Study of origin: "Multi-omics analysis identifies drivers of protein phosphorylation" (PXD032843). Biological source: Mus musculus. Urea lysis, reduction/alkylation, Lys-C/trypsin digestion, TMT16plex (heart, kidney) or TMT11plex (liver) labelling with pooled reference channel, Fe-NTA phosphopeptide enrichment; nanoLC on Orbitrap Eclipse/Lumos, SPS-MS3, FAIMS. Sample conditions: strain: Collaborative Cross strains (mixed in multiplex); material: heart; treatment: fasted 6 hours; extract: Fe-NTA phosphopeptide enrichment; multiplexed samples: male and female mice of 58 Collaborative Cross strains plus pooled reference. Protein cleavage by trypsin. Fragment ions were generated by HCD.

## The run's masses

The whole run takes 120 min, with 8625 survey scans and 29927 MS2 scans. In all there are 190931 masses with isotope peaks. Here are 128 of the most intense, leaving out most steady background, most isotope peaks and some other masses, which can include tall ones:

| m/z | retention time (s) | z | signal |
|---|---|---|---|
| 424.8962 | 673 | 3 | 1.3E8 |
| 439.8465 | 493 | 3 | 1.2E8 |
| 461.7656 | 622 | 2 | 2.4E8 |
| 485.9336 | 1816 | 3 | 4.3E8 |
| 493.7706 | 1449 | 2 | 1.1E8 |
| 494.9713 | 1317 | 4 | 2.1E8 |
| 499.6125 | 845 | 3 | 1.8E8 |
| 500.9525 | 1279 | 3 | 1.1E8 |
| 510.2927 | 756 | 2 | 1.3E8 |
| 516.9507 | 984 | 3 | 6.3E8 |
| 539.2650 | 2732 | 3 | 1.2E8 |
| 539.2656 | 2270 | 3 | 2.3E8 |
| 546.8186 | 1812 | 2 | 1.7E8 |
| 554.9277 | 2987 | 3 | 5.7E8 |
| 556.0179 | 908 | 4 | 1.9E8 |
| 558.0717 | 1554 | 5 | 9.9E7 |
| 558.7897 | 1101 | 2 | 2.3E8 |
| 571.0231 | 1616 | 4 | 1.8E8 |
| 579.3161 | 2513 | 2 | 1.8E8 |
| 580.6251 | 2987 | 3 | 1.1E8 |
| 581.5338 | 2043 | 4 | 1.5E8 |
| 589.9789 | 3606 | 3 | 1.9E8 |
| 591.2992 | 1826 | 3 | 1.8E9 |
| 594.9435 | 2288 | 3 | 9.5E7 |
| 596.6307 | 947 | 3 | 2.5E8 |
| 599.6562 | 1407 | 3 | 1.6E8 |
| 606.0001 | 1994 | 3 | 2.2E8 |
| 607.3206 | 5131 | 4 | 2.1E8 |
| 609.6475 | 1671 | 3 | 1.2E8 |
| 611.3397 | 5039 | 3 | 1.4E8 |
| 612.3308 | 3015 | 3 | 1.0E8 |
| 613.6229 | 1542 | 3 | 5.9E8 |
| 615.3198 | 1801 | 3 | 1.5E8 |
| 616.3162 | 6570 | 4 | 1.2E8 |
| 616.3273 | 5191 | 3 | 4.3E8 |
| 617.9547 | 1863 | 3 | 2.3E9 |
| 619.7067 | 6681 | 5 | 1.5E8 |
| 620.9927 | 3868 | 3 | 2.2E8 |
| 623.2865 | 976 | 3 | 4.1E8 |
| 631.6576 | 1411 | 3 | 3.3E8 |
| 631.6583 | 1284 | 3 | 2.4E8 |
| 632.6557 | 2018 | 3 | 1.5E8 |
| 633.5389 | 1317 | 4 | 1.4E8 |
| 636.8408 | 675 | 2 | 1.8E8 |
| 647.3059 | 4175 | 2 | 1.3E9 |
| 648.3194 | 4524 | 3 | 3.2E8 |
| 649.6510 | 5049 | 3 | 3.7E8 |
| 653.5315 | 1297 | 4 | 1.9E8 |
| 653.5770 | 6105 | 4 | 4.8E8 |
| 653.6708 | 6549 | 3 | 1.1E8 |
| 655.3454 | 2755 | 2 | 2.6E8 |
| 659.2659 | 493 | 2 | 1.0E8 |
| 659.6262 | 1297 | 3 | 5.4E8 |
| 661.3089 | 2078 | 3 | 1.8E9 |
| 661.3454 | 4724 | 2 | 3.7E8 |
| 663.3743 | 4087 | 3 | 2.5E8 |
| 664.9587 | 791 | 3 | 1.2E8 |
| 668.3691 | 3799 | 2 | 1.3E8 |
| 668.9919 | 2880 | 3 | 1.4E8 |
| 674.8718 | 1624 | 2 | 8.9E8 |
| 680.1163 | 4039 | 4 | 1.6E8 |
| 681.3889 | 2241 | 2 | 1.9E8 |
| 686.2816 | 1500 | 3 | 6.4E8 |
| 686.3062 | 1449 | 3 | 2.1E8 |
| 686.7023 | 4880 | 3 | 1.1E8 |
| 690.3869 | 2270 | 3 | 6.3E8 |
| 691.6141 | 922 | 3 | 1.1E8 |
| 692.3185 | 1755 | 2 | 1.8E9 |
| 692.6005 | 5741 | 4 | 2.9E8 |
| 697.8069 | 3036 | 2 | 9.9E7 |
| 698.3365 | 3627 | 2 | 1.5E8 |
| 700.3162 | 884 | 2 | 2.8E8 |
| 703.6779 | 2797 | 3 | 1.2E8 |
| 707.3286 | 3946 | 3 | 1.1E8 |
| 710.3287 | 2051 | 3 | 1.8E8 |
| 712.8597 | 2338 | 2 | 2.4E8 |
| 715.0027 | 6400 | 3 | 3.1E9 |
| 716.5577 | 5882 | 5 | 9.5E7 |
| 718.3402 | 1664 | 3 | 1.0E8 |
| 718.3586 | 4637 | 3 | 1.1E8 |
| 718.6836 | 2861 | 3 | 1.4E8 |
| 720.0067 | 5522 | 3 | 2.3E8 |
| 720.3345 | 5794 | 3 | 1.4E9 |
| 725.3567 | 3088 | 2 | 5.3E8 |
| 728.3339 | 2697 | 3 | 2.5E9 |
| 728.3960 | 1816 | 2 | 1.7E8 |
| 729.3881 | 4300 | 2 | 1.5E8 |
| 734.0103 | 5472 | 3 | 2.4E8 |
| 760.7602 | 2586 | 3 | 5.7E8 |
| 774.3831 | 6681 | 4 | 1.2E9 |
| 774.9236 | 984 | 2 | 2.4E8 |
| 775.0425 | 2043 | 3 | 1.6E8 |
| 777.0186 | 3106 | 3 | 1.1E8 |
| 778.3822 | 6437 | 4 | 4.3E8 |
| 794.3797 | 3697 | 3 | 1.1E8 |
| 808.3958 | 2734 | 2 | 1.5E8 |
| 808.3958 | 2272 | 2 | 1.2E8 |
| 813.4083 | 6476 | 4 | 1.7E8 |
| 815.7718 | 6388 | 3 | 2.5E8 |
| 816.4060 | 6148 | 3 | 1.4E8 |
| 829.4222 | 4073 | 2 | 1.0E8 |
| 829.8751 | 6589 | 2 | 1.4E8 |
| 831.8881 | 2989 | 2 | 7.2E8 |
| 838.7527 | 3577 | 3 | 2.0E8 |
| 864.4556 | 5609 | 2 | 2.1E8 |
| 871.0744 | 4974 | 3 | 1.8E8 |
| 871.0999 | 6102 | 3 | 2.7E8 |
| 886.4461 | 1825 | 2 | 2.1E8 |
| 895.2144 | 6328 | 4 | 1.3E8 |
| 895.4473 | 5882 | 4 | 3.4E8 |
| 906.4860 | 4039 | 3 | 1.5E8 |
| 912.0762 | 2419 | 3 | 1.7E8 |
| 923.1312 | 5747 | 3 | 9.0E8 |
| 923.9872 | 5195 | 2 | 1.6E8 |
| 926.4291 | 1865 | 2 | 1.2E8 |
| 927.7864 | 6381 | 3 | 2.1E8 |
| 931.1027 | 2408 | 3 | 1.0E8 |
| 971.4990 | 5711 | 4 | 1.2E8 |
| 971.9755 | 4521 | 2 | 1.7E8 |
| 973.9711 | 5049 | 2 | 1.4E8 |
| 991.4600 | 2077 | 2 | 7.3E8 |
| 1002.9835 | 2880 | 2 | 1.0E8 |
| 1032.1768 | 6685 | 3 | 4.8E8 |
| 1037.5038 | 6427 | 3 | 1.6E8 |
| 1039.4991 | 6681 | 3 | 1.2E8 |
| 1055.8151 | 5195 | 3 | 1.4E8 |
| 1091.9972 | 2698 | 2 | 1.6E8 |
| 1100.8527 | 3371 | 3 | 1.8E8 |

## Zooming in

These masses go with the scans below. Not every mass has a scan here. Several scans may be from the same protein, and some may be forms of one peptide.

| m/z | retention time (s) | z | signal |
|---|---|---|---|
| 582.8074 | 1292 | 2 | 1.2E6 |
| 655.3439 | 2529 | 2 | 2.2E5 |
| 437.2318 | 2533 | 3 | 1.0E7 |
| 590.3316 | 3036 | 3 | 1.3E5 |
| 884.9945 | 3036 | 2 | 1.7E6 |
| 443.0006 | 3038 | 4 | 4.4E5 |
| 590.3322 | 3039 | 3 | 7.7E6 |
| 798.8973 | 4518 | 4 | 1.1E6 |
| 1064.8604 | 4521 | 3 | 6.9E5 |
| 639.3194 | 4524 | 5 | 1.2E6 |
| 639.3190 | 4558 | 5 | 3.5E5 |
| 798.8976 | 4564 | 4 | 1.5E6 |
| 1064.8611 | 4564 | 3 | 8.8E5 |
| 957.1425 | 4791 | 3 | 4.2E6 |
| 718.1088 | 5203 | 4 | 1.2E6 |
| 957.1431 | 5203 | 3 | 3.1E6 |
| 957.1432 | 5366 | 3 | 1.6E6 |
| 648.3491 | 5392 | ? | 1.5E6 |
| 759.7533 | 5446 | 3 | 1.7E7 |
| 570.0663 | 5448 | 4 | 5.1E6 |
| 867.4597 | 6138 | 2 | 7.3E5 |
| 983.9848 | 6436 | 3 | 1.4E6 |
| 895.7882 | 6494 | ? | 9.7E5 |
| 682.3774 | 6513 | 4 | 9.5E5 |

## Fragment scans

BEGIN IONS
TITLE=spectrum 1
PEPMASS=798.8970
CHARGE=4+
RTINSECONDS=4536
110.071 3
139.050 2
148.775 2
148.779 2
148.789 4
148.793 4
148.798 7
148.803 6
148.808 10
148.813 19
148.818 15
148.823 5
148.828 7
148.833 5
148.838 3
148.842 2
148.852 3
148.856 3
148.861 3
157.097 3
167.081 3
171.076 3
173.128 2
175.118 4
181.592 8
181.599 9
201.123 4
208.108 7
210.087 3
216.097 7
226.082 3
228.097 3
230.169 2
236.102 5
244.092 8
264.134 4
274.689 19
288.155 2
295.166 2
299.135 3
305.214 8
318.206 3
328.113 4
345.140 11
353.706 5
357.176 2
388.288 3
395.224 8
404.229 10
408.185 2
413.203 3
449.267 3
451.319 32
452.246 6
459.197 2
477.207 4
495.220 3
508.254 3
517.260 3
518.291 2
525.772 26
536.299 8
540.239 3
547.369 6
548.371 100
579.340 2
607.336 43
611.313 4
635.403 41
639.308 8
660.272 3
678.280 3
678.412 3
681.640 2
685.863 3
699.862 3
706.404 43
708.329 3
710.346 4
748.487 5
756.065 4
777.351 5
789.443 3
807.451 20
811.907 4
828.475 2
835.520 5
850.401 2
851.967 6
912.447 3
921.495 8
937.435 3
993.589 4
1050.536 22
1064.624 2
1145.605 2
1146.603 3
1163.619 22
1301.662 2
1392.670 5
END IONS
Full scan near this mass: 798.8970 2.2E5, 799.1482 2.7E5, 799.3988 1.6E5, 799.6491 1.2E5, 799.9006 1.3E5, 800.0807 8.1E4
Ions assigned: {"451.319": "y1", "548.371": "y2", "274.689": "y2^2", "635.403": "y3", "318.206": "y3^2", "748.487": "y4", "835.520": "y5", "993.589": "y7", "1064.624": "y8", "851.967": "y15^2", "449.267": "b2", "536.299": "b3", "607.336": "b4", "706.404": "b5", "807.451": "b6", "921.495": "b7", "1050.536": "b8", "1163.619": "b9", "518.291": "b3-H2O", "789.443": "b6-H2O", "1145.605": "b9-H2O", "1146.603": "b9-NH3", "1392.670": "b11-H3PO4", "579.340": "a4", "678.412": "a5", "173.128": "int. VT-CO", "201.123": "int. VT", "216.097": "int. TN", "226.082": "int. NE-H2O", "244.092": "int. NE", "288.155": "int. SLS", "345.140": "int. TNE", "357.176": "int. NEL", "540.239": "int. PPGSSN", "305.214": "intact tag"}
Possible sequences:
1. [TMTpro]-GSSAVTNELC[Carbamidomethyl]S[Phospho]PPGSSNVAGTSLSPK[TMTpro] - good
Protein: Nascent polypeptide-associated complex subunit alpha, muscle-specific form (Naca, P70670)

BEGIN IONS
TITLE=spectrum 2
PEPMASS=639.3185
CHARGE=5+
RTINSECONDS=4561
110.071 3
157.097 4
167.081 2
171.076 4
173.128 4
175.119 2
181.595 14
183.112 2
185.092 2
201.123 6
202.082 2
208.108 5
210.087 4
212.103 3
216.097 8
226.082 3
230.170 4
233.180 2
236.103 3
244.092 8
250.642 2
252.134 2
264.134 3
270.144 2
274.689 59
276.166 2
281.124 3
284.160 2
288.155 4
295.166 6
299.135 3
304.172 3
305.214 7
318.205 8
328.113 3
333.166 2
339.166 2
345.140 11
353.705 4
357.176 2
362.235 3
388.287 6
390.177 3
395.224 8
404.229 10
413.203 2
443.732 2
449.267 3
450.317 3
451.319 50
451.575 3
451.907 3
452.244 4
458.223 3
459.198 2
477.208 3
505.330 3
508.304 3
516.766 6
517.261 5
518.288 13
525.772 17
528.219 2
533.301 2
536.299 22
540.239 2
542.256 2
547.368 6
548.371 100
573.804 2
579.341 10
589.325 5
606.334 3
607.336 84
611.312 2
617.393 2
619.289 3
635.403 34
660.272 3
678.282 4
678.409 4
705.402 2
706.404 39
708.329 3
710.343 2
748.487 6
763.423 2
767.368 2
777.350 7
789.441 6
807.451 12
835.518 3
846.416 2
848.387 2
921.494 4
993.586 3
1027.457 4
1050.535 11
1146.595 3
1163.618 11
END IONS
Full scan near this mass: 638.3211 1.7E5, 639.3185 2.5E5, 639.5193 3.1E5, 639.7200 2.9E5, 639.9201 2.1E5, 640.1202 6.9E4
The same neutral mass as scan 1, at another charge and at about the same time. The peaks in common include scan 1's y1, y2, y2^2, y3, y3^2, y4, y5 and y7.
Ions assigned: {"451.319": "y1", "548.371": "y2", "274.689": "y2^2", "635.403": "y3", "318.205": "y3^2", "748.487": "y4", "835.518": "y5", "993.586": "y7", "362.235": "b1", "449.267": "b2", "536.299": "b3", "607.336": "b4", "706.404": "b5", "807.451": "b6", "921.494": "b7", "1050.535": "b8", "1163.618": "b9", "617.393": "y3-H2O", "518.288": "b3-H2O", "589.325": "b4-H2O", "789.441": "b6-H2O", "1146.595": "b9-NH3", "508.304": "a3", "579.341": "a4", "678.409": "a5", "157.097": "int. SP-CO", "167.081": "int. SP-H2O", "173.128": "int. VT-CO", "183.112": "int. VT-H2O", "185.092": "int. SP", "201.123": "int. VT", "202.082": "int. SN", "216.097": "int. TN", "226.082": "int. NE-H2O", "244.092": "int. NE", "252.134": "int. PPG", "270.144": "int. SLS-H2O", "288.155": "int. SLS", "339.166": "int. PPGS", "345.140": "int. TNE", "357.176": "int. NEL", "458.223": "int. TNEL", "540.239": "int. PPGSSN", "542.256": "int. PGSSNV", "305.214": "intact tag"}
Possible sequences:
1. [TMTpro]-GSSAVTNELC[Carbamidomethyl]S[Phospho]PPGSSNVAGTSLSPK[TMTpro] - fair
2. [TMTpro]-GSSAVTNELC[Carbamidomethyl]SPPGSS[Phospho]NVAGTSLSPK[TMTpro] - speculative
3. [TMTpro]-GSSAVTNELC[Carbamidomethyl]SPPGS[Phospho]SNVAGTSLSPK[TMTpro] - speculative
The doubt is over which residue is modified.
Protein: Nascent polypeptide-associated complex subunit alpha, muscle-specific form (Naca, P70670)

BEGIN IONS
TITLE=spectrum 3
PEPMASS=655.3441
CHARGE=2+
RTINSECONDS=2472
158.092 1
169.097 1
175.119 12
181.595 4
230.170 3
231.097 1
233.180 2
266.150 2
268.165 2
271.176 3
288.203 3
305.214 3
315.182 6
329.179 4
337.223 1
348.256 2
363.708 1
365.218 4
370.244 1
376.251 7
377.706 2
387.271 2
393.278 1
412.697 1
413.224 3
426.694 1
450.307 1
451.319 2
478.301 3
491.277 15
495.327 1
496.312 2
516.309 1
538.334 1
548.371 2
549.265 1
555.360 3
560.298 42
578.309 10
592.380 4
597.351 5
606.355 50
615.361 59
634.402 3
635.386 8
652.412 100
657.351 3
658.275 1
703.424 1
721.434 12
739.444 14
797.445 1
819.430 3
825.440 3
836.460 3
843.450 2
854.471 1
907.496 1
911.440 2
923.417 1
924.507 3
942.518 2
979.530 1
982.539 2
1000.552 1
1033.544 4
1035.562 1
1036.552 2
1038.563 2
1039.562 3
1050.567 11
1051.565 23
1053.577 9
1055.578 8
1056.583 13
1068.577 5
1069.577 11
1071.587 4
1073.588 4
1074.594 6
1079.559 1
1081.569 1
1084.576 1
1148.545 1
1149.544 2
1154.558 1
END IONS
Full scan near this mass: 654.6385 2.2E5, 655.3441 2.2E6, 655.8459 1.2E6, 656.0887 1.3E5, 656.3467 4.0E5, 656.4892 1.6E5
Ions assigned: {"175.119": "y1", "288.203": "y2", "387.271": "y3", "555.360": "y5", "652.412": "y6", "376.251": "b1", "491.277": "b2", "658.275": "b3", "923.417": "b6", "158.092": "y1-NH3", "271.176": "y2-NH3", "370.244": "y3-NH3", "538.334": "y5-NH3", "635.386": "y6-NH3", "721.434": "y7-H3PO4", "836.460": "y8-H3PO4", "560.298": "b3-H3PO4", "657.351": "b4-H3PO4", "825.440": "b6-H3PO4", "924.507": "b7-H3PO4", "348.256": "a1", "606.355": "parent-H3PO4^2", "169.097": "int. PA", "266.150": "int. PPA", "268.165": "int. PAV", "365.218": "int. PPAV", "478.301": "int. PPAVI", "305.214": "intact tag"}
Possible sequences:
1. [TMTpro]-ADS[Phospho]PPAVIR - firm
Protein: Nascent polypeptide-associated complex subunit alpha, muscle-specific form (Naca, P70670)

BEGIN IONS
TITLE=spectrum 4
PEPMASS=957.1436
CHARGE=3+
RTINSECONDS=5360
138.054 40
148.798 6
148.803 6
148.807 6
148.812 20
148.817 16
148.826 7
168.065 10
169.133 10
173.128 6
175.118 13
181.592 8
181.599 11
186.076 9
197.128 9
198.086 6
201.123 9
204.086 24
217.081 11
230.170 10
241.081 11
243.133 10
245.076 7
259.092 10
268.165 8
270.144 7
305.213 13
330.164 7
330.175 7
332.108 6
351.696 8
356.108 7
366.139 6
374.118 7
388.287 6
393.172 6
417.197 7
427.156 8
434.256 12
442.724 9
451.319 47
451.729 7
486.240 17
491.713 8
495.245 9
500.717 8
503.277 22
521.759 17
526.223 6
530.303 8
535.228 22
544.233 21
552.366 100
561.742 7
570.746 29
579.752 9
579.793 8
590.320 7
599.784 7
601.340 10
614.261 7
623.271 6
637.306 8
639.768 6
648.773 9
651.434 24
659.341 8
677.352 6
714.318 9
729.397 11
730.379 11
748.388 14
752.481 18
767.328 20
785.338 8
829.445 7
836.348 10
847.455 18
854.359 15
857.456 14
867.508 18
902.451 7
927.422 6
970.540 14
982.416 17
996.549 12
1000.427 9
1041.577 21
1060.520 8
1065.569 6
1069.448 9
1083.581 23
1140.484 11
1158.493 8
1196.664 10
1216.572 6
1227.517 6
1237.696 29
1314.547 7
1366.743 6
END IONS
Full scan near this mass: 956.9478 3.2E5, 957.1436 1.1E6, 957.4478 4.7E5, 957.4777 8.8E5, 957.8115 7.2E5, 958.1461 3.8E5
Ions assigned: {"451.319": "y1", "552.366": "y2", "651.434": "y3", "752.481": "y4", "867.508": "y5", "996.549": "y6", "1083.581": "y7", "1196.664": "y8", "434.256": "b1", "785.338": "b4", "1000.427": "b6", "1158.493": "b8", "1065.569": "y7-H2O", "590.320": "y8-NH3^2", "847.455": "y13-H2O^2", "503.277": "b2-H3PO4", "767.328": "b4-H2O", "854.359": "b5-H2O", "902.451": "b6-H3PO4", "982.416": "b6-H2O", "1069.448": "b7-H2O", "1060.520": "b8-H3PO4", "1140.484": "b8-H2O", "1227.517": "b9-H2O", "1314.547": "b10-H2O", "330.164": "int. SLE", "332.108": "int. SED", "417.197": "int. SSLE", "305.213": "intact tag"}
Possible sequences:
1. [TMTpro]-ES[Phospho]PSSQSASSLEVLSEDTVTK[TMTpro] - firm
Protein: Nascent polypeptide-associated complex subunit alpha, muscle-specific form (Naca, P70670)

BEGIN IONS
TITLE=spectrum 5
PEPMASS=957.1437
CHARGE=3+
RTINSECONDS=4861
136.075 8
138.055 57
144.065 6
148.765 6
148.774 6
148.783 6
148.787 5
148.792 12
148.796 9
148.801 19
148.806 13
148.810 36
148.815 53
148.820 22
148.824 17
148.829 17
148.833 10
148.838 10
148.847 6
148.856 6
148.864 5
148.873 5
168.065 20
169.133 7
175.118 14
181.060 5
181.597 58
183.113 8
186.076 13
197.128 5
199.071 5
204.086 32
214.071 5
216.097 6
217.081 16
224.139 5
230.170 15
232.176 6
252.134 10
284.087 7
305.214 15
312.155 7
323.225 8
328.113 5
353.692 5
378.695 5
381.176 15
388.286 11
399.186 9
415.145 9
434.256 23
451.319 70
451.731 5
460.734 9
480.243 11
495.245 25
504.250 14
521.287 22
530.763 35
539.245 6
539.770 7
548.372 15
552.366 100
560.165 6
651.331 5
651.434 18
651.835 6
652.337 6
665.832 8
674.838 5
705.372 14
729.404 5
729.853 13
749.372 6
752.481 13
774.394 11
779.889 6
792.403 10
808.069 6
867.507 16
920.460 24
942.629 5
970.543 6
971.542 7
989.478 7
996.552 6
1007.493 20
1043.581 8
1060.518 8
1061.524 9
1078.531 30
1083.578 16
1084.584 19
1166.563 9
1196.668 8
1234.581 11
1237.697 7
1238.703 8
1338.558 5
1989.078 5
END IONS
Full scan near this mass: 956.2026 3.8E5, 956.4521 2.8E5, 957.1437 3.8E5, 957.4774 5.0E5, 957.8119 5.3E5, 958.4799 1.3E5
The same precursor as scan 4, but 8 min earlier. A modification may sit on another residue here, which would move the fragments between the two sites. Recurring here: that scan's y1, y2, y3, y4, y5, y6, y7 and y8.
Ions assigned: {"451.319": "y1", "552.366": "y2", "651.434": "y3", "752.481": "y4", "867.507": "y5", "996.552": "y6", "1083.578": "y7", "1196.668": "y8", "434.256": "b1", "521.287": "b2", "705.372": "b4", "792.403": "b5", "920.460": "b6", "1007.493": "b7", "1078.531": "b8", "1166.563": "y19-NH3^2", "774.394": "b5-H2O", "989.478": "b7-H2O", "1060.518": "b8-H2O", "1234.581": "b10-H3PO4", "305.214": "intact tag", "1061.524": "b8-H2O 13C", "1084.584": "y7 13C"}
Possible sequences:
1. [TMTpro]-ESPSSQSASS[Phospho]LEVLSEDTVTK[TMTpro] - tentative
2. [TMTpro]-ESPSSQSAS[Phospho]SLEVLSEDTVTK[TMTpro] - speculative
The doubt is over which residue is modified.
Protein: Nascent polypeptide-associated complex subunit alpha, muscle-specific form (Naca, P70670)

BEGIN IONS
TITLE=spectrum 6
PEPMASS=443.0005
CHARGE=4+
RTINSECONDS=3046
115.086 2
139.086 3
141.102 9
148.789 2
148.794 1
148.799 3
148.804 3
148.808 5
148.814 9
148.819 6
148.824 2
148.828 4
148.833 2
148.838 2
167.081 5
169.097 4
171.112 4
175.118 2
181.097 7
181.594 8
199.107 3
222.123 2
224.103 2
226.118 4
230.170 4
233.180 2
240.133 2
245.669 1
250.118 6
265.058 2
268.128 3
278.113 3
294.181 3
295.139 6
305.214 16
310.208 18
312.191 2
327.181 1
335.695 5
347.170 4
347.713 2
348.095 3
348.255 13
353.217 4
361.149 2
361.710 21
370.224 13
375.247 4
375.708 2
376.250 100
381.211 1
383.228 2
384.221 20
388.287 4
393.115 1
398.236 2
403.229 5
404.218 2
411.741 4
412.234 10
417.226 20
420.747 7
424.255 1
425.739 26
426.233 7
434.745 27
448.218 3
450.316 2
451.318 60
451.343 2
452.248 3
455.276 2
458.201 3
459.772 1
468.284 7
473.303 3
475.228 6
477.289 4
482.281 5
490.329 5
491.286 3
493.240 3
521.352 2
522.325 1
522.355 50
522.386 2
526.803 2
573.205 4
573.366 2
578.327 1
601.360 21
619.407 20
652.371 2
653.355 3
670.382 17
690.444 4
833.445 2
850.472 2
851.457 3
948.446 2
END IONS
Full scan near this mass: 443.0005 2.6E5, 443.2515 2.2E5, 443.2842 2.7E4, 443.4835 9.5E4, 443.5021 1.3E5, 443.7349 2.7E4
Ions assigned: {"451.318": "y1", "522.355": "y2", "619.407": "y3", "310.208": "y3^2", "690.444": "y4", "376.250": "b1", "473.303": "b2", "601.360": "b3", "670.382": "b4-H3PO4", "948.446": "b6-H2O", "348.255": "a1", "573.366": "a3", "141.102": "int. AP-CO", "169.097": "int. AP", "171.112": "int. PT-CO", "181.097": "int. PT-H2O", "199.107": "int. PT", "226.118": "int. PQ", "240.133": "int. APA", "265.058": "int. S[Phospho]P", "294.181": "int. PTL-H2O", "312.191": "int. PTL", "353.217": "int. LAPA", "383.228": "int. PTLA", "393.115": "int. PQS[Phospho]", "305.214": "intact tag"}
Possible sequences:
1. [TMTpro]-APQS[Phospho]PTLAPAK[TMTpro] - firm
Protein: Coxsackievirus and adenovirus receptor homolog (Cxadr, P97792)

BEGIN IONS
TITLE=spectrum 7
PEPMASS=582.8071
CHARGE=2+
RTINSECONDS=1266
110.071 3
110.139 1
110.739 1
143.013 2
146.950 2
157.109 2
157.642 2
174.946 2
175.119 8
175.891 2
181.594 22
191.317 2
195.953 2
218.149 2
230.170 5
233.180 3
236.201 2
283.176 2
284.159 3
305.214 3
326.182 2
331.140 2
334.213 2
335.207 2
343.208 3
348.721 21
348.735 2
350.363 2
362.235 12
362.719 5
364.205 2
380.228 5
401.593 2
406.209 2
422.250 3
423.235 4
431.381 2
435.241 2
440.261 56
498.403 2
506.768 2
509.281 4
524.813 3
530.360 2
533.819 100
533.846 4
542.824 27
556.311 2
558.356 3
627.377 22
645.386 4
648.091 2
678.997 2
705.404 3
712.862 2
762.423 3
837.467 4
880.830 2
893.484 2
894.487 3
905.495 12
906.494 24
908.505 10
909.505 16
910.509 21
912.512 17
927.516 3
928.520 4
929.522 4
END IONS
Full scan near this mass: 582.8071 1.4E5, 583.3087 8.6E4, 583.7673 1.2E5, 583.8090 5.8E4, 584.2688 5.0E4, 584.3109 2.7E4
Ions assigned: {"175.119": "y1", "343.208": "y3", "440.261": "y4", "362.235": "b1", "558.356": "b3", "157.109": "y1-H2O", "326.182": "y3-NH3", "422.250": "y4-H2O", "423.235": "y4-NH3", "509.281": "y5-H3PO4", "705.404": "y7-H3PO4", "627.377": "b4-H3PO4", "530.360": "a3", "533.819": "parent-H3PO4^2", "305.214": "intact tag"}
Possible sequences:
1. [TMTpro]-GPVS[Phospho]PPAR - firm
Protein: Nascent polypeptide-associated complex subunit alpha, muscle-specific form (Naca, P70670)

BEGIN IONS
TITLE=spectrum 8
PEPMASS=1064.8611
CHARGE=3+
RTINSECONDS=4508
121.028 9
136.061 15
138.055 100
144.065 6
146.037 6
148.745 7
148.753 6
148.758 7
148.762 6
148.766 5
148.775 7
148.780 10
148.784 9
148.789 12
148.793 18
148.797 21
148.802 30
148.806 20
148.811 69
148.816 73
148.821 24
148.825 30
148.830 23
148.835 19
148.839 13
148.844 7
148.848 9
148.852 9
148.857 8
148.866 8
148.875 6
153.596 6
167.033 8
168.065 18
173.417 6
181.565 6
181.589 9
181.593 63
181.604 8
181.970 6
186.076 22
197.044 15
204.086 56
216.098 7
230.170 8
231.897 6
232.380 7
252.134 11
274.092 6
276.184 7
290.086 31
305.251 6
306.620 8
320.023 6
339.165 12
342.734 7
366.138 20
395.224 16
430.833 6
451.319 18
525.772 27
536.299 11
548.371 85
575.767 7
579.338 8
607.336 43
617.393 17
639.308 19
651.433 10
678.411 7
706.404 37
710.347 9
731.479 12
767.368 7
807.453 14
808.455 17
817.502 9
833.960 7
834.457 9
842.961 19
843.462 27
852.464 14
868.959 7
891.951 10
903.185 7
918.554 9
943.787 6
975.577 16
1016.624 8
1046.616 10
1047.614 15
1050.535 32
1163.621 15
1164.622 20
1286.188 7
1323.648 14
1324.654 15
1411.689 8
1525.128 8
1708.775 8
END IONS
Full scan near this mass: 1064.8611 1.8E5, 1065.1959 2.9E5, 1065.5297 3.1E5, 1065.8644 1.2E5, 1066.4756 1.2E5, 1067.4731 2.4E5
Same neutral mass as scan 1, in a different charge state and at about the same time. A modification may sit on another residue here, which would move the fragments between the two sites. The peaks in common include scan 1's b3, b4, b5, b6, b8, b9, y1 and y2.
Ions assigned: {"451.319": "y1", "548.371": "y2", "891.951": "y15^2", "536.299": "b3", "607.336": "b4", "706.404": "b5", "807.453": "b6", "1050.535": "b8", "1163.621": "b9", "1323.648": "b10", "617.393": "y3-H3PO4", "817.502": "y5-H3PO4", "918.554": "y6-H3PO4", "975.577": "y7-H3PO4", "1046.616": "y8-H3PO4", "842.961": "y15-H3PO4^2", "579.338": "a4", "678.411": "a5", "252.134": "int. PPG", "339.165": "int. SPPG", "843.462": "y15-H3PO4^2 13C", "1164.622": "b9 13C", "1324.654": "b10 13C"}
Possible sequences:
1. [TMTpro]-GSSAVTNELC[Carbamidomethyl]SPPGSSNVAGTSLS[Phospho]PK[TMTpro] - good
Protein: Nascent polypeptide-associated complex subunit alpha, muscle-specific form (Naca, P70670)

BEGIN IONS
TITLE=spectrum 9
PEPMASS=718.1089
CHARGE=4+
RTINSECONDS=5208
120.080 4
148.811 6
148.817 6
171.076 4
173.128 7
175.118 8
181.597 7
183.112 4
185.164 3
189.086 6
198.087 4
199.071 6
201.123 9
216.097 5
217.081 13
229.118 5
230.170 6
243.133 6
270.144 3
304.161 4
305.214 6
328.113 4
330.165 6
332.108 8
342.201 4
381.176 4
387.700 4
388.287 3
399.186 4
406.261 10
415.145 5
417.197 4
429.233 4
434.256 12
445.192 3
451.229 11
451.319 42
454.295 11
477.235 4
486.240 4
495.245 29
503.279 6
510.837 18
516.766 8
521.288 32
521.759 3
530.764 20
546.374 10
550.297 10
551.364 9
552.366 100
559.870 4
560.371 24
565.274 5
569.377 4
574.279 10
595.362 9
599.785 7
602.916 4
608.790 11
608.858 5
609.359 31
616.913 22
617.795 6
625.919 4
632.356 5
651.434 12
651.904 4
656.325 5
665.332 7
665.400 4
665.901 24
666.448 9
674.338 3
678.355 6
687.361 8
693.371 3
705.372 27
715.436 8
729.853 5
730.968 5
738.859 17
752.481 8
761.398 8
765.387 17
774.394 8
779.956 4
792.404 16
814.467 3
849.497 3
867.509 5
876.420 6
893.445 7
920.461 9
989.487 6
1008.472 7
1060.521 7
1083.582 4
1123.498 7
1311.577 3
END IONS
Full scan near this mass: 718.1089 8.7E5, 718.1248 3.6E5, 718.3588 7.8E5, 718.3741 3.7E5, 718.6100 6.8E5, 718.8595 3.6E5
Same neutral mass as scan 4, at another charge, but 3 min earlier. A modification may sit on another residue here, which would move the fragments between the two sites. Recurring here: that scan's b1, y1, y2, y3, y4, y5 and y7.
Ions assigned: {"451.319": "y1", "552.366": "y2", "651.434": "y3", "752.481": "y4", "867.509": "y5", "1083.582": "y7", "434.256": "b1", "521.288": "b2", "705.372": "b4", "792.404": "b5", "920.461": "b6", "849.497": "y5-H2O", "503.279": "b2-H2O", "687.361": "b4-H2O", "774.394": "b5-H2O", "989.487": "b7-H3PO4", "1060.521": "b8-H3PO4", "406.261": "a1", "330.165": "int. SLE", "332.108": "int. SED", "342.201": "int. LEV", "417.197": "int. SSLE", "429.233": "int. SLEV", "445.192": "int. LSED", "305.214": "intact tag"}
Possible sequences:
1. [TMTpro]-ESPSSQS[Phospho]ASSLEVLSEDTVTK[TMTpro] - firm
Protein: Nascent polypeptide-associated complex subunit alpha, muscle-specific form (Naca, P70670)

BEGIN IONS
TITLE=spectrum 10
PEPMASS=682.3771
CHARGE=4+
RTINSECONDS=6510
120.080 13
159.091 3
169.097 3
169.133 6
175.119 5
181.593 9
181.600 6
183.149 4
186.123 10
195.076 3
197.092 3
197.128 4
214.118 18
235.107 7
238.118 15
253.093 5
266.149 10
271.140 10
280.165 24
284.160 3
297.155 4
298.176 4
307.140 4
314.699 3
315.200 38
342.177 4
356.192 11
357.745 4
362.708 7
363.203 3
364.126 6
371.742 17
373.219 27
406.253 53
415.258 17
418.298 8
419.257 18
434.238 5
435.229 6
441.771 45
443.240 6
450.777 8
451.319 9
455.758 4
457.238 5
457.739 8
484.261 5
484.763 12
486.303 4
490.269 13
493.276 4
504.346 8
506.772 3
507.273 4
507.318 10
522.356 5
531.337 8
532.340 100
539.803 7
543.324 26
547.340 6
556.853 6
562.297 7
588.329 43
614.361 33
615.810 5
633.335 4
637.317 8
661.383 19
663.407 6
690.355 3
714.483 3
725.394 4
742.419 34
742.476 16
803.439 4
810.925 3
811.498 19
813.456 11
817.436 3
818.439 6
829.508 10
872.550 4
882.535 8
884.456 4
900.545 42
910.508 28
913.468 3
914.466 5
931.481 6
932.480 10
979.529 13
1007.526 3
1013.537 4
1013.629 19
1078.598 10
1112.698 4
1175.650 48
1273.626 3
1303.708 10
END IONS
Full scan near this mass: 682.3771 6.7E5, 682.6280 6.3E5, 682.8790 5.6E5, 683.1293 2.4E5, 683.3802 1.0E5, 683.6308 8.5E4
Ions assigned: {"175.119": "y1", "373.219": "y3", "486.303": "y4", "543.324": "y5", "614.361": "y6", "742.419": "y7", "813.456": "y8", "910.508": "y9", "455.758": "y9^2", "1273.626": "y12", "637.317": "y12^2", "419.257": "b1", "532.340": "b2", "742.476": "b4", "829.508": "b5", "900.545": "b6", "1013.629": "b7", "1112.698": "b8", "356.192": "y3-NH3", "725.394": "y7-NH3", "362.708": "y7-H2O^2", "363.203": "y7-NH3^2", "979.529": "y10-H3PO4", "490.269": "y10-H3PO4^2", "1078.598": "y11-H3PO4", "539.803": "y11-H3PO4^2", "1175.650": "y12-H3PO4", "588.329": "y12-H3PO4^2", "1303.708": "y14-H3PO4", "811.498": "b5-H2O", "882.535": "b6-H2O", "504.346": "a2", "714.483": "a4", "872.550": "a6", "169.097": "int. AP", "169.133": "int. PV-CO", "186.123": "int. VN-CO", "197.128": "int. PV", "214.118": "int. VN", "271.140": "int. NVG", "280.165": "int. PIS-H2O", "297.155": "int. PAQ", "298.176": "int. PIS", "342.177": "int. NVGA", "364.126": "int. PVS[Phospho]"}
Possible sequences:
1. [TMTpro]-NLPISALVNVGAPVS[Phospho]PAQAGLPTR - firm
Protein: Nascent polypeptide-associated complex subunit alpha, muscle-specific form (Naca, P70670)

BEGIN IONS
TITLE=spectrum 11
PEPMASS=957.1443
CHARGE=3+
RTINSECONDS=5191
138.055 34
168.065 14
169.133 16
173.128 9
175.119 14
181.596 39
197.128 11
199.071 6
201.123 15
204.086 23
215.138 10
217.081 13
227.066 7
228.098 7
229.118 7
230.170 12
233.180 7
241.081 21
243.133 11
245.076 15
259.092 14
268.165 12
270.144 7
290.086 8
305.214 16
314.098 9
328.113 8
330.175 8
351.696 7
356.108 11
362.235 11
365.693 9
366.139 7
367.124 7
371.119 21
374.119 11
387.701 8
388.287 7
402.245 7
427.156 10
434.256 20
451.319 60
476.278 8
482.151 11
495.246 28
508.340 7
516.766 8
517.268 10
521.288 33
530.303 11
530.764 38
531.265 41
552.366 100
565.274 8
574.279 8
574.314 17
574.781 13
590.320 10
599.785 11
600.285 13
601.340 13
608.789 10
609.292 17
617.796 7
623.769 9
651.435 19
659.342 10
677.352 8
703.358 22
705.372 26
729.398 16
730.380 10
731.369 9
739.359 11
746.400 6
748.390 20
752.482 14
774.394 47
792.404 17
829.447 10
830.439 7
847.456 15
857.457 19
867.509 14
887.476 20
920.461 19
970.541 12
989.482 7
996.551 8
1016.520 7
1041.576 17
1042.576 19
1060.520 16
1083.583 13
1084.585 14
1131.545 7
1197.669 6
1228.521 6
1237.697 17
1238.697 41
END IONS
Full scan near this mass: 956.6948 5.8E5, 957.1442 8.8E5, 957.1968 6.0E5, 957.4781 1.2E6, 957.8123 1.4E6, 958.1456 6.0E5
The same precursor as scan 4, but 3 min earlier. A modification may sit on another residue here, which would move the fragments between the two sites. Recurring here: scan 4's b1, y1, y2, y3, y4, y5, y6 and y7.
Ions assigned: {"451.319": "y1", "552.366": "y2", "651.435": "y3", "752.482": "y4", "867.509": "y5", "996.551": "y6", "1083.583": "y7", "434.256": "b1", "521.288": "b2", "705.372": "b4", "792.404": "b5", "920.461": "b6", "590.320": "y8-NH3^2", "847.456": "y13-H2O^2", "774.394": "b5-H2O", "989.482": "b7-H3PO4", "1060.520": "b8-H3PO4", "305.214": "intact tag", "1084.585": "y7 13C"}
Possible sequences:
1. [TMTpro]-ESPSSQS[Phospho]ASSLEVLSEDTVTK[TMTpro] - good
Protein: Nascent polypeptide-associated complex subunit alpha, muscle-specific form (Naca, P70670)

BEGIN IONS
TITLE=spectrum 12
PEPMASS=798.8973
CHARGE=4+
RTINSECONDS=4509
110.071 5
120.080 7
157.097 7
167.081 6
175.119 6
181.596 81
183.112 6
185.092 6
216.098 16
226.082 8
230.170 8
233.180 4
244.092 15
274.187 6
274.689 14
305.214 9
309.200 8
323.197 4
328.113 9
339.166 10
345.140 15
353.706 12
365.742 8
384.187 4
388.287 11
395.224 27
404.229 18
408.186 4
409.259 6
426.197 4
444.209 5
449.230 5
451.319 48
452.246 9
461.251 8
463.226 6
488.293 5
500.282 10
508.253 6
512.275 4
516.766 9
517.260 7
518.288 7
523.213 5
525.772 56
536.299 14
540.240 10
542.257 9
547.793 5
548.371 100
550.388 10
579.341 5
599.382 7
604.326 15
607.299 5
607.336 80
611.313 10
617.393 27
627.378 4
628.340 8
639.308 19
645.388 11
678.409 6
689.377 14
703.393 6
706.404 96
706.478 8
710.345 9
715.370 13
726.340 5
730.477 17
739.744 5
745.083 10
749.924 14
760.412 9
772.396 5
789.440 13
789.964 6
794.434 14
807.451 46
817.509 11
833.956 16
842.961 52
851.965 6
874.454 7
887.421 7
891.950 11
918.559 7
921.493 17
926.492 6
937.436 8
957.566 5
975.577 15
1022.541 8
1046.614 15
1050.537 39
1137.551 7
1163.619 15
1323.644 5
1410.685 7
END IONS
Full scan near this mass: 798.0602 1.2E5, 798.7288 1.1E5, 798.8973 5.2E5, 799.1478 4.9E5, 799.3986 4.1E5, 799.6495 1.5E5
Same precursor as scan 1 and at about the same time. A modification may sit on another residue here, which would move the fragments between the two sites. Recurring here: that scan's b5, b6, b7, b8, b9, y1, y2 and y2^2.
Ions assigned: {"451.319": "y1", "548.371": "y2", "274.689": "y2^2", "715.370": "y3", "891.950": "y15^2", "536.299": "b3", "607.336": "b4", "706.404": "b5", "807.451": "b6", "921.493": "b7", "1050.537": "b8", "1163.619": "b9", "1323.644": "b10", "1410.685": "b11", "617.393": "y3-H3PO4", "309.200": "y3-H3PO4^2", "730.477": "y4-H3PO4", "365.742": "y4-H3PO4^2", "817.509": "y5-H3PO4", "409.259": "y5-H3PO4^2", "918.559": "y6-H3PO4", "975.577": "y7-H3PO4", "488.293": "y7-H3PO4^2", "1046.614": "y8-H3PO4", "794.434": "y14-H3PO4^2", "842.961": "y15-H3PO4^2", "518.288": "b3-H2O", "789.440": "b6-H2O", "579.341": "a4", "678.409": "a5", "1022.541": "a8", "157.097": "int. SP-CO", "167.081": "int. SP-H2O", "185.092": "int. SP", "216.098": "int. TN", "226.082": "int. NE-H2O", "244.092": "int. NE", "339.166": "int. SPPG", "345.140": "int. TNE", "426.197": "int. PPGSS", "444.209": "int. VTNE", "540.240": "int. PPGSSN", "542.257": "int. PGSSNV", "305.214": "intact tag"}
Possible sequences:
1. [TMTpro]-GSSAVTNELC[Carbamidomethyl]SPPGSSNVAGTSLS[Phospho]PK[TMTpro] - firm
Protein: Nascent polypeptide-associated complex subunit alpha, muscle-specific form (Naca, P70670)

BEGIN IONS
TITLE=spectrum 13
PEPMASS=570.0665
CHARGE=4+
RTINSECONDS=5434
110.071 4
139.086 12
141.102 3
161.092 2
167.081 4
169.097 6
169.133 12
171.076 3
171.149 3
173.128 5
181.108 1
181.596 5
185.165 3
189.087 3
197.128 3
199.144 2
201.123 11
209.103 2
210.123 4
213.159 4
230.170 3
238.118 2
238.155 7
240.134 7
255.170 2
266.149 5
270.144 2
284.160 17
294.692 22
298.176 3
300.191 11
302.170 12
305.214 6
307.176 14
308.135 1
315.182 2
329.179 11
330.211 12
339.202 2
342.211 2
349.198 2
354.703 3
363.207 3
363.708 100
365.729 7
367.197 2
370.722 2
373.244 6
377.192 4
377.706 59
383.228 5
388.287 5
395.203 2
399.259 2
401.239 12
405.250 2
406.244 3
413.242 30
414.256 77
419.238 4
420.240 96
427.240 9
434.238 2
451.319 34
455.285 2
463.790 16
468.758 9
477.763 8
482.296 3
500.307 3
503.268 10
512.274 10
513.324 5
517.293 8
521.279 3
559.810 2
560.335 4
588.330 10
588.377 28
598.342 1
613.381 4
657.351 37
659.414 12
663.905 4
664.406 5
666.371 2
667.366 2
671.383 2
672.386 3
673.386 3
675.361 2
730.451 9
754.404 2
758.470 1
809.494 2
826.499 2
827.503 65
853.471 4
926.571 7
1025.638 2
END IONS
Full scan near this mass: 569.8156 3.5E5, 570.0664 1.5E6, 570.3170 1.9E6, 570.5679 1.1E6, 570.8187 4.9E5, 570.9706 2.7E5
Ions assigned: {"451.319": "y1", "588.377": "y2", "294.692": "y2^2", "659.414": "y3", "330.211": "y3^2", "730.451": "y4", "365.729": "y4^2", "827.503": "y5", "414.256": "y5^2", "926.571": "y6", "463.790": "y6^2", "1025.638": "y7", "513.324": "y7^2", "613.381": "y9^2", "663.905": "y10^2", "420.240": "b1", "517.293": "b2", "588.330": "b3", "657.351": "b4-H3PO4", "754.404": "b5-H3PO4", "853.471": "b6-H3PO4", "560.335": "a3", "141.102": "int. PA-CO", "161.092": "int. TS-CO", "169.097": "int. PA", "169.133": "int. PV-CO", "171.076": "int. TS-H2O", "171.149": "int. VV-CO", "173.128": "int. VT-CO", "181.108": "int. AH-CO", "185.165": "int. LV-CO", "189.087": "int. TS", "197.128": "int. PV", "199.144": "int. VV", "201.123": "int. VT", "209.103": "int. AH", "213.159": "int. LV", "240.134": "int. PAA", "284.160": "int. TSL-H2O", "298.176": "int. PVT", "300.191": "int. SLV", "302.170": "int. TSL", "339.202": "int. VPAA", "377.192": "int. PAAH", "399.259": "int. SLVV", "401.239": "int. VTSL", "110.071": "H immonium", "305.214": "intact tag", "664.406": "y10^2 13C"}
Possible sequences:
1. [TMTpro]-DPAS[Phospho]PVTSLVVPAAHK[TMTpro] - firm
Protein: Nascent polypeptide-associated complex subunit alpha, muscle-specific form (Naca, P70670)

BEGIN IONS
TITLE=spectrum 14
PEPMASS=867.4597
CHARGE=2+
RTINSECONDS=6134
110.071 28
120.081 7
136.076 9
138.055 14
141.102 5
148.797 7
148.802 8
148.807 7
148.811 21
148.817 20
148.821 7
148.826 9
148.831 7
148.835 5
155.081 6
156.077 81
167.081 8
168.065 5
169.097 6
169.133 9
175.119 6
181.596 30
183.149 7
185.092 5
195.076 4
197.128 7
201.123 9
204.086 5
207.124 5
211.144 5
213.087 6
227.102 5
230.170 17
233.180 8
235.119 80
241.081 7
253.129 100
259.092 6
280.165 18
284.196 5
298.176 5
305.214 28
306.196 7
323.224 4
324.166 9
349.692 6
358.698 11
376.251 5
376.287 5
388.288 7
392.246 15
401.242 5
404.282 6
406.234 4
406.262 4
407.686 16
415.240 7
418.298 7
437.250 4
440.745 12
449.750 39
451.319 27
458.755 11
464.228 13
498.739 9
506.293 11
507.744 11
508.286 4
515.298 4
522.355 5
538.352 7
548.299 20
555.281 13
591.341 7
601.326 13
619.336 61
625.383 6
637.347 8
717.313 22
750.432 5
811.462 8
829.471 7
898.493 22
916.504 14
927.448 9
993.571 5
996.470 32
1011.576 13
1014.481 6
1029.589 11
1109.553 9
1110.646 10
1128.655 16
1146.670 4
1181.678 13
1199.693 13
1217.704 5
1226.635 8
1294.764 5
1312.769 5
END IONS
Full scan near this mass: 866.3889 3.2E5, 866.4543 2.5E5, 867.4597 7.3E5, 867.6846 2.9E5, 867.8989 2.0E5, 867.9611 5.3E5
Ions assigned: {"156.077": "y1", "253.129": "y2", "324.166": "y3", "437.250": "y4", "508.286": "y5", "392.246": "b1", "717.313": "b4", "927.448": "b6", "1014.481": "b7", "1226.635": "b9", "235.119": "y2-H2O", "548.299": "b3-H3PO4", "619.336": "b4-H3PO4", "829.471": "b6-H3PO4", "916.504": "b7-H3PO4", "996.470": "b7-H2O", "1029.589": "b8-H3PO4", "1109.553": "b8-H2O", "1128.655": "b9-H3PO4", "1199.693": "b10-H3PO4", "1312.769": "b11-H3PO4", "280.165": "int. PLS-H2O", "284.196": "int. LVA", "298.176": "int. PLS", "110.071": "H immonium", "305.214": "intact tag"}
Possible sequences:
1. [TMTpro]-SSS[Phospho]APLSLVALAPH - fair
2. [TMTpro]-SS[Phospho]SAPLSLVALAPH - speculative
The doubt is over which residue is modified.
Protein: Nascent polypeptide-associated complex subunit alpha, muscle-specific form (Naca, P70670)

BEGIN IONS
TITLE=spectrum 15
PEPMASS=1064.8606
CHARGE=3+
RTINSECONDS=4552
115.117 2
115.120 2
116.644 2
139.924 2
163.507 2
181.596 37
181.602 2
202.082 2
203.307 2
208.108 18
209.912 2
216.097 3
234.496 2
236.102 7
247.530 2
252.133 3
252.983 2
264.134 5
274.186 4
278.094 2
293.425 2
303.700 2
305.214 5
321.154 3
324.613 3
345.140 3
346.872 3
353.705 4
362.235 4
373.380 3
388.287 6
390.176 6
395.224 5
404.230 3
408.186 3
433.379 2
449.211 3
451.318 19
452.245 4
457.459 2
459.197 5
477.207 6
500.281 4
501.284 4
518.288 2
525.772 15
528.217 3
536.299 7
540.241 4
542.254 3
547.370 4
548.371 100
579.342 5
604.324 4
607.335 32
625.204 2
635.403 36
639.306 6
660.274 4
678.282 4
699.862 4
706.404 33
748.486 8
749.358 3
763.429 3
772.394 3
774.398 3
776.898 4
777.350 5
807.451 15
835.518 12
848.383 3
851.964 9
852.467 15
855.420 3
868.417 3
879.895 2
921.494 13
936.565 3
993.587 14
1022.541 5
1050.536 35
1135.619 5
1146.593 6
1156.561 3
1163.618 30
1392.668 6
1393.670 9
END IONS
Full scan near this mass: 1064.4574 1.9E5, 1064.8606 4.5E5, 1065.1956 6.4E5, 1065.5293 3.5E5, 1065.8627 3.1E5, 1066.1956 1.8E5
Same neutral mass as scan 12, in a different charge state. A modification may sit on another residue here, which would move the fragments between the two sites. Recurring here: scan 12's b4, b5, b6, b7, b8, b9, y1 and y2.
Ions assigned: {"451.318": "y1", "548.371": "y2", "635.403": "y3", "748.486": "y4", "835.518": "y5", "936.565": "y6", "993.587": "y7", "851.964": "y15^2", "362.235": "b1", "536.299": "b3", "607.335": "b4", "706.404": "b5", "807.451": "b6", "921.494": "b7", "1050.536": "b8", "1163.618": "b9", "518.288": "b3-H2O", "1146.593": "b9-NH3", "1392.668": "b11-H3PO4", "579.342": "a4", "1022.541": "a8", "1135.619": "a9", "202.082": "int. SN", "216.097": "int. TN", "252.133": "int. PPG", "345.140": "int. TNE", "540.241": "int. PPGSSN", "542.254": "int. PGSSNV", "305.214": "intact tag", "852.467": "y15^2 13C", "1393.670": "b11-H3PO4 13C"}
Possible sequences:
1. [TMTpro]-GSSAVTNELC[Carbamidomethyl]S[Phospho]PPGSSNVAGTSLSPK[TMTpro] - good
Protein: Nascent polypeptide-associated complex subunit alpha, muscle-specific form (Naca, P70670)

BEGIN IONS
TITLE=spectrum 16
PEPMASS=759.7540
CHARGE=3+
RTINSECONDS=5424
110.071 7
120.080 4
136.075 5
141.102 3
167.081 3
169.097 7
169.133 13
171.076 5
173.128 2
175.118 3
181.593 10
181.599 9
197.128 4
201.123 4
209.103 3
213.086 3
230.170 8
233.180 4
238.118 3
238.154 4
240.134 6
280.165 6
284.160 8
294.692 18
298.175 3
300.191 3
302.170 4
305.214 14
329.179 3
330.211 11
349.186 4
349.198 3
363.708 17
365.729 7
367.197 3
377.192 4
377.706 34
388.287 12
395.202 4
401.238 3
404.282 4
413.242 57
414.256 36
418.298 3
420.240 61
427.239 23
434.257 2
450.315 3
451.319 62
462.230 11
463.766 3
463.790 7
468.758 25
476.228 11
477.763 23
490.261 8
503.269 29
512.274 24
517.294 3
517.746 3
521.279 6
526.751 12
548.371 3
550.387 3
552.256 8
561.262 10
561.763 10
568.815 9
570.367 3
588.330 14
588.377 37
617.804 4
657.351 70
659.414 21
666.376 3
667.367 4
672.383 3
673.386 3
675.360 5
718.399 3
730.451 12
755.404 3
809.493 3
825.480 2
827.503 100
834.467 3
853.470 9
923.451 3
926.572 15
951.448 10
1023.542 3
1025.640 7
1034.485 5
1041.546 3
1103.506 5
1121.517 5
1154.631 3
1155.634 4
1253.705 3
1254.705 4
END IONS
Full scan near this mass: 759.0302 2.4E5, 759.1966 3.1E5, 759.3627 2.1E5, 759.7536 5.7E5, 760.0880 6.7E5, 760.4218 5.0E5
The same neutral mass as scan 13, in a different charge state and at about the same time. Shared peaks include that scan's y3^2, y4, y4^2, y5, y5^2, y6, y6^2 and y7.
Ions assigned: {"451.319": "y1", "588.377": "y2", "294.692": "y2^2", "659.414": "y3", "330.211": "y3^2", "730.451": "y4", "365.729": "y4^2", "827.503": "y5", "414.256": "y5^2", "926.572": "y6", "463.790": "y6^2", "1025.640": "y7", "420.240": "b1", "517.294": "b2", "588.330": "b3", "951.448": "b6", "570.367": "y2-H2O", "657.351": "b4-H3PO4", "853.470": "b6-H3PO4", "1034.485": "b7-H2O", "1041.546": "b8-H3PO4", "1121.517": "b8-H2O", "1154.631": "b9-H3PO4", "1253.705": "b10-H3PO4", "923.451": "a6", "141.102": "int. PA-CO", "169.097": "int. PA", "169.133": "int. PV-CO", "173.128": "int. VT-CO", "197.128": "int. PV", "201.123": "int. VT", "209.103": "int. AH", "240.134": "int. PAA", "280.165": "int. PVT-H2O", "284.160": "int. TSL-H2O", "298.175": "int. PVT", "300.191": "int. SLV", "302.170": "int. TSL", "377.192": "int. PAAH", "401.238": "int. VTSL", "110.071": "H immonium", "305.214": "intact tag", "1155.634": "b9-H3PO4 13C"}
Possible sequences:
1. [TMTpro]-DPAS[Phospho]PVTSLVVPAAHK[TMTpro] - firm
Protein: Nascent polypeptide-associated complex subunit alpha, muscle-specific form (Naca, P70670)

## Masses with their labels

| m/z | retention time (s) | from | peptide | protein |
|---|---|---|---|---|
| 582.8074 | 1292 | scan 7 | [TMTpro]-GPVS[Phospho]PPAR | Naca |
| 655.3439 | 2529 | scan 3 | [TMTpro]-ADS[Phospho]PPAVIR | Naca |
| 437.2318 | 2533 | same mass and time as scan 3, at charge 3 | [TMTpro]-ADS[Phospho]PPAVIR | Naca |
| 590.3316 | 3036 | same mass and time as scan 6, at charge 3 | [TMTpro]-APQS[Phospho]PTLAPAK[TMTpro] | Cxadr |
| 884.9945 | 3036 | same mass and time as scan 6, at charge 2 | [TMTpro]-APQS[Phospho]PTLAPAK[TMTpro] | Cxadr |
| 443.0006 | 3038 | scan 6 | [TMTpro]-APQS[Phospho]PTLAPAK[TMTpro] | Cxadr |
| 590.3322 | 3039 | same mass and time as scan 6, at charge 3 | [TMTpro]-APQS[Phospho]PTLAPAK[TMTpro] | Cxadr |
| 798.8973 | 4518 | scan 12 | [TMTpro]-GSSAVTNELC[Carbamidomethyl]SPPGSSNVAGTSLS[Phospho]PK[TMTpro] | Naca |
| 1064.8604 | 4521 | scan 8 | [TMTpro]-GSSAVTNELC[Carbamidomethyl]SPPGSSNVAGTSLS[Phospho]PK[TMTpro] | Naca |
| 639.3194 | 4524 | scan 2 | [TMTpro]-GSSAVTNELC[Carbamidomethyl]S[Phospho]PPGSSNVAGTSLSPK[TMTpro] (site uncertain) | Naca |
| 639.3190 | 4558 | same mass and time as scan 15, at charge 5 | [TMTpro]-GSSAVTNELC[Carbamidomethyl]S[Phospho]PPGSSNVAGTSLSPK[TMTpro] | Naca |
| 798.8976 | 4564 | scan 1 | [TMTpro]-GSSAVTNELC[Carbamidomethyl]S[Phospho]PPGSSNVAGTSLSPK[TMTpro] | Naca |
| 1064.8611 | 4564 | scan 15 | [TMTpro]-GSSAVTNELC[Carbamidomethyl]S[Phospho]PPGSSNVAGTSLSPK[TMTpro] | Naca |
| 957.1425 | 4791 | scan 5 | [TMTpro]-ESPSSQSASS[Phospho]LEVLSEDTVTK[TMTpro] (site uncertain) | Naca |
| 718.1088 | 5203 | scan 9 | [TMTpro]-ESPSSQS[Phospho]ASSLEVLSEDTVTK[TMTpro] | Naca |
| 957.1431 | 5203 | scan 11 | [TMTpro]-ESPSSQS[Phospho]ASSLEVLSEDTVTK[TMTpro] | Naca |
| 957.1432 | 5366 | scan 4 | [TMTpro]-ES[Phospho]PSSQSASSLEVLSEDTVTK[TMTpro] | Naca |
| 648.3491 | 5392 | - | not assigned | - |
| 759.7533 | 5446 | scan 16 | [TMTpro]-DPAS[Phospho]PVTSLVVPAAHK[TMTpro] | Naca |
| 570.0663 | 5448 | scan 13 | [TMTpro]-DPAS[Phospho]PVTSLVVPAAHK[TMTpro] | Naca |
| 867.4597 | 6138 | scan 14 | [TMTpro]-SSS[Phospho]APLSLVALAPH (site uncertain) | Naca |
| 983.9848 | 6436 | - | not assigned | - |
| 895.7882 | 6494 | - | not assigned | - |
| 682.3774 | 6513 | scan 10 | [TMTpro]-NLPISALVNVGAPVS[Phospho]PAQAGLPTR | Naca |

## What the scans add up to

- Scans 1, 2, 3, 4, 5, 7, 8, 9, 10, 11, 12, 13, 14, 15 and 16: 7 peptides of Nascent polypeptide-associated complex subunit alpha, muscle-specific form (Naca, P70670). These scans cover residues 128-141, 254-261, 345-370, 439-454, 480-503, 518-538 and 563-571 of its 2187 residues.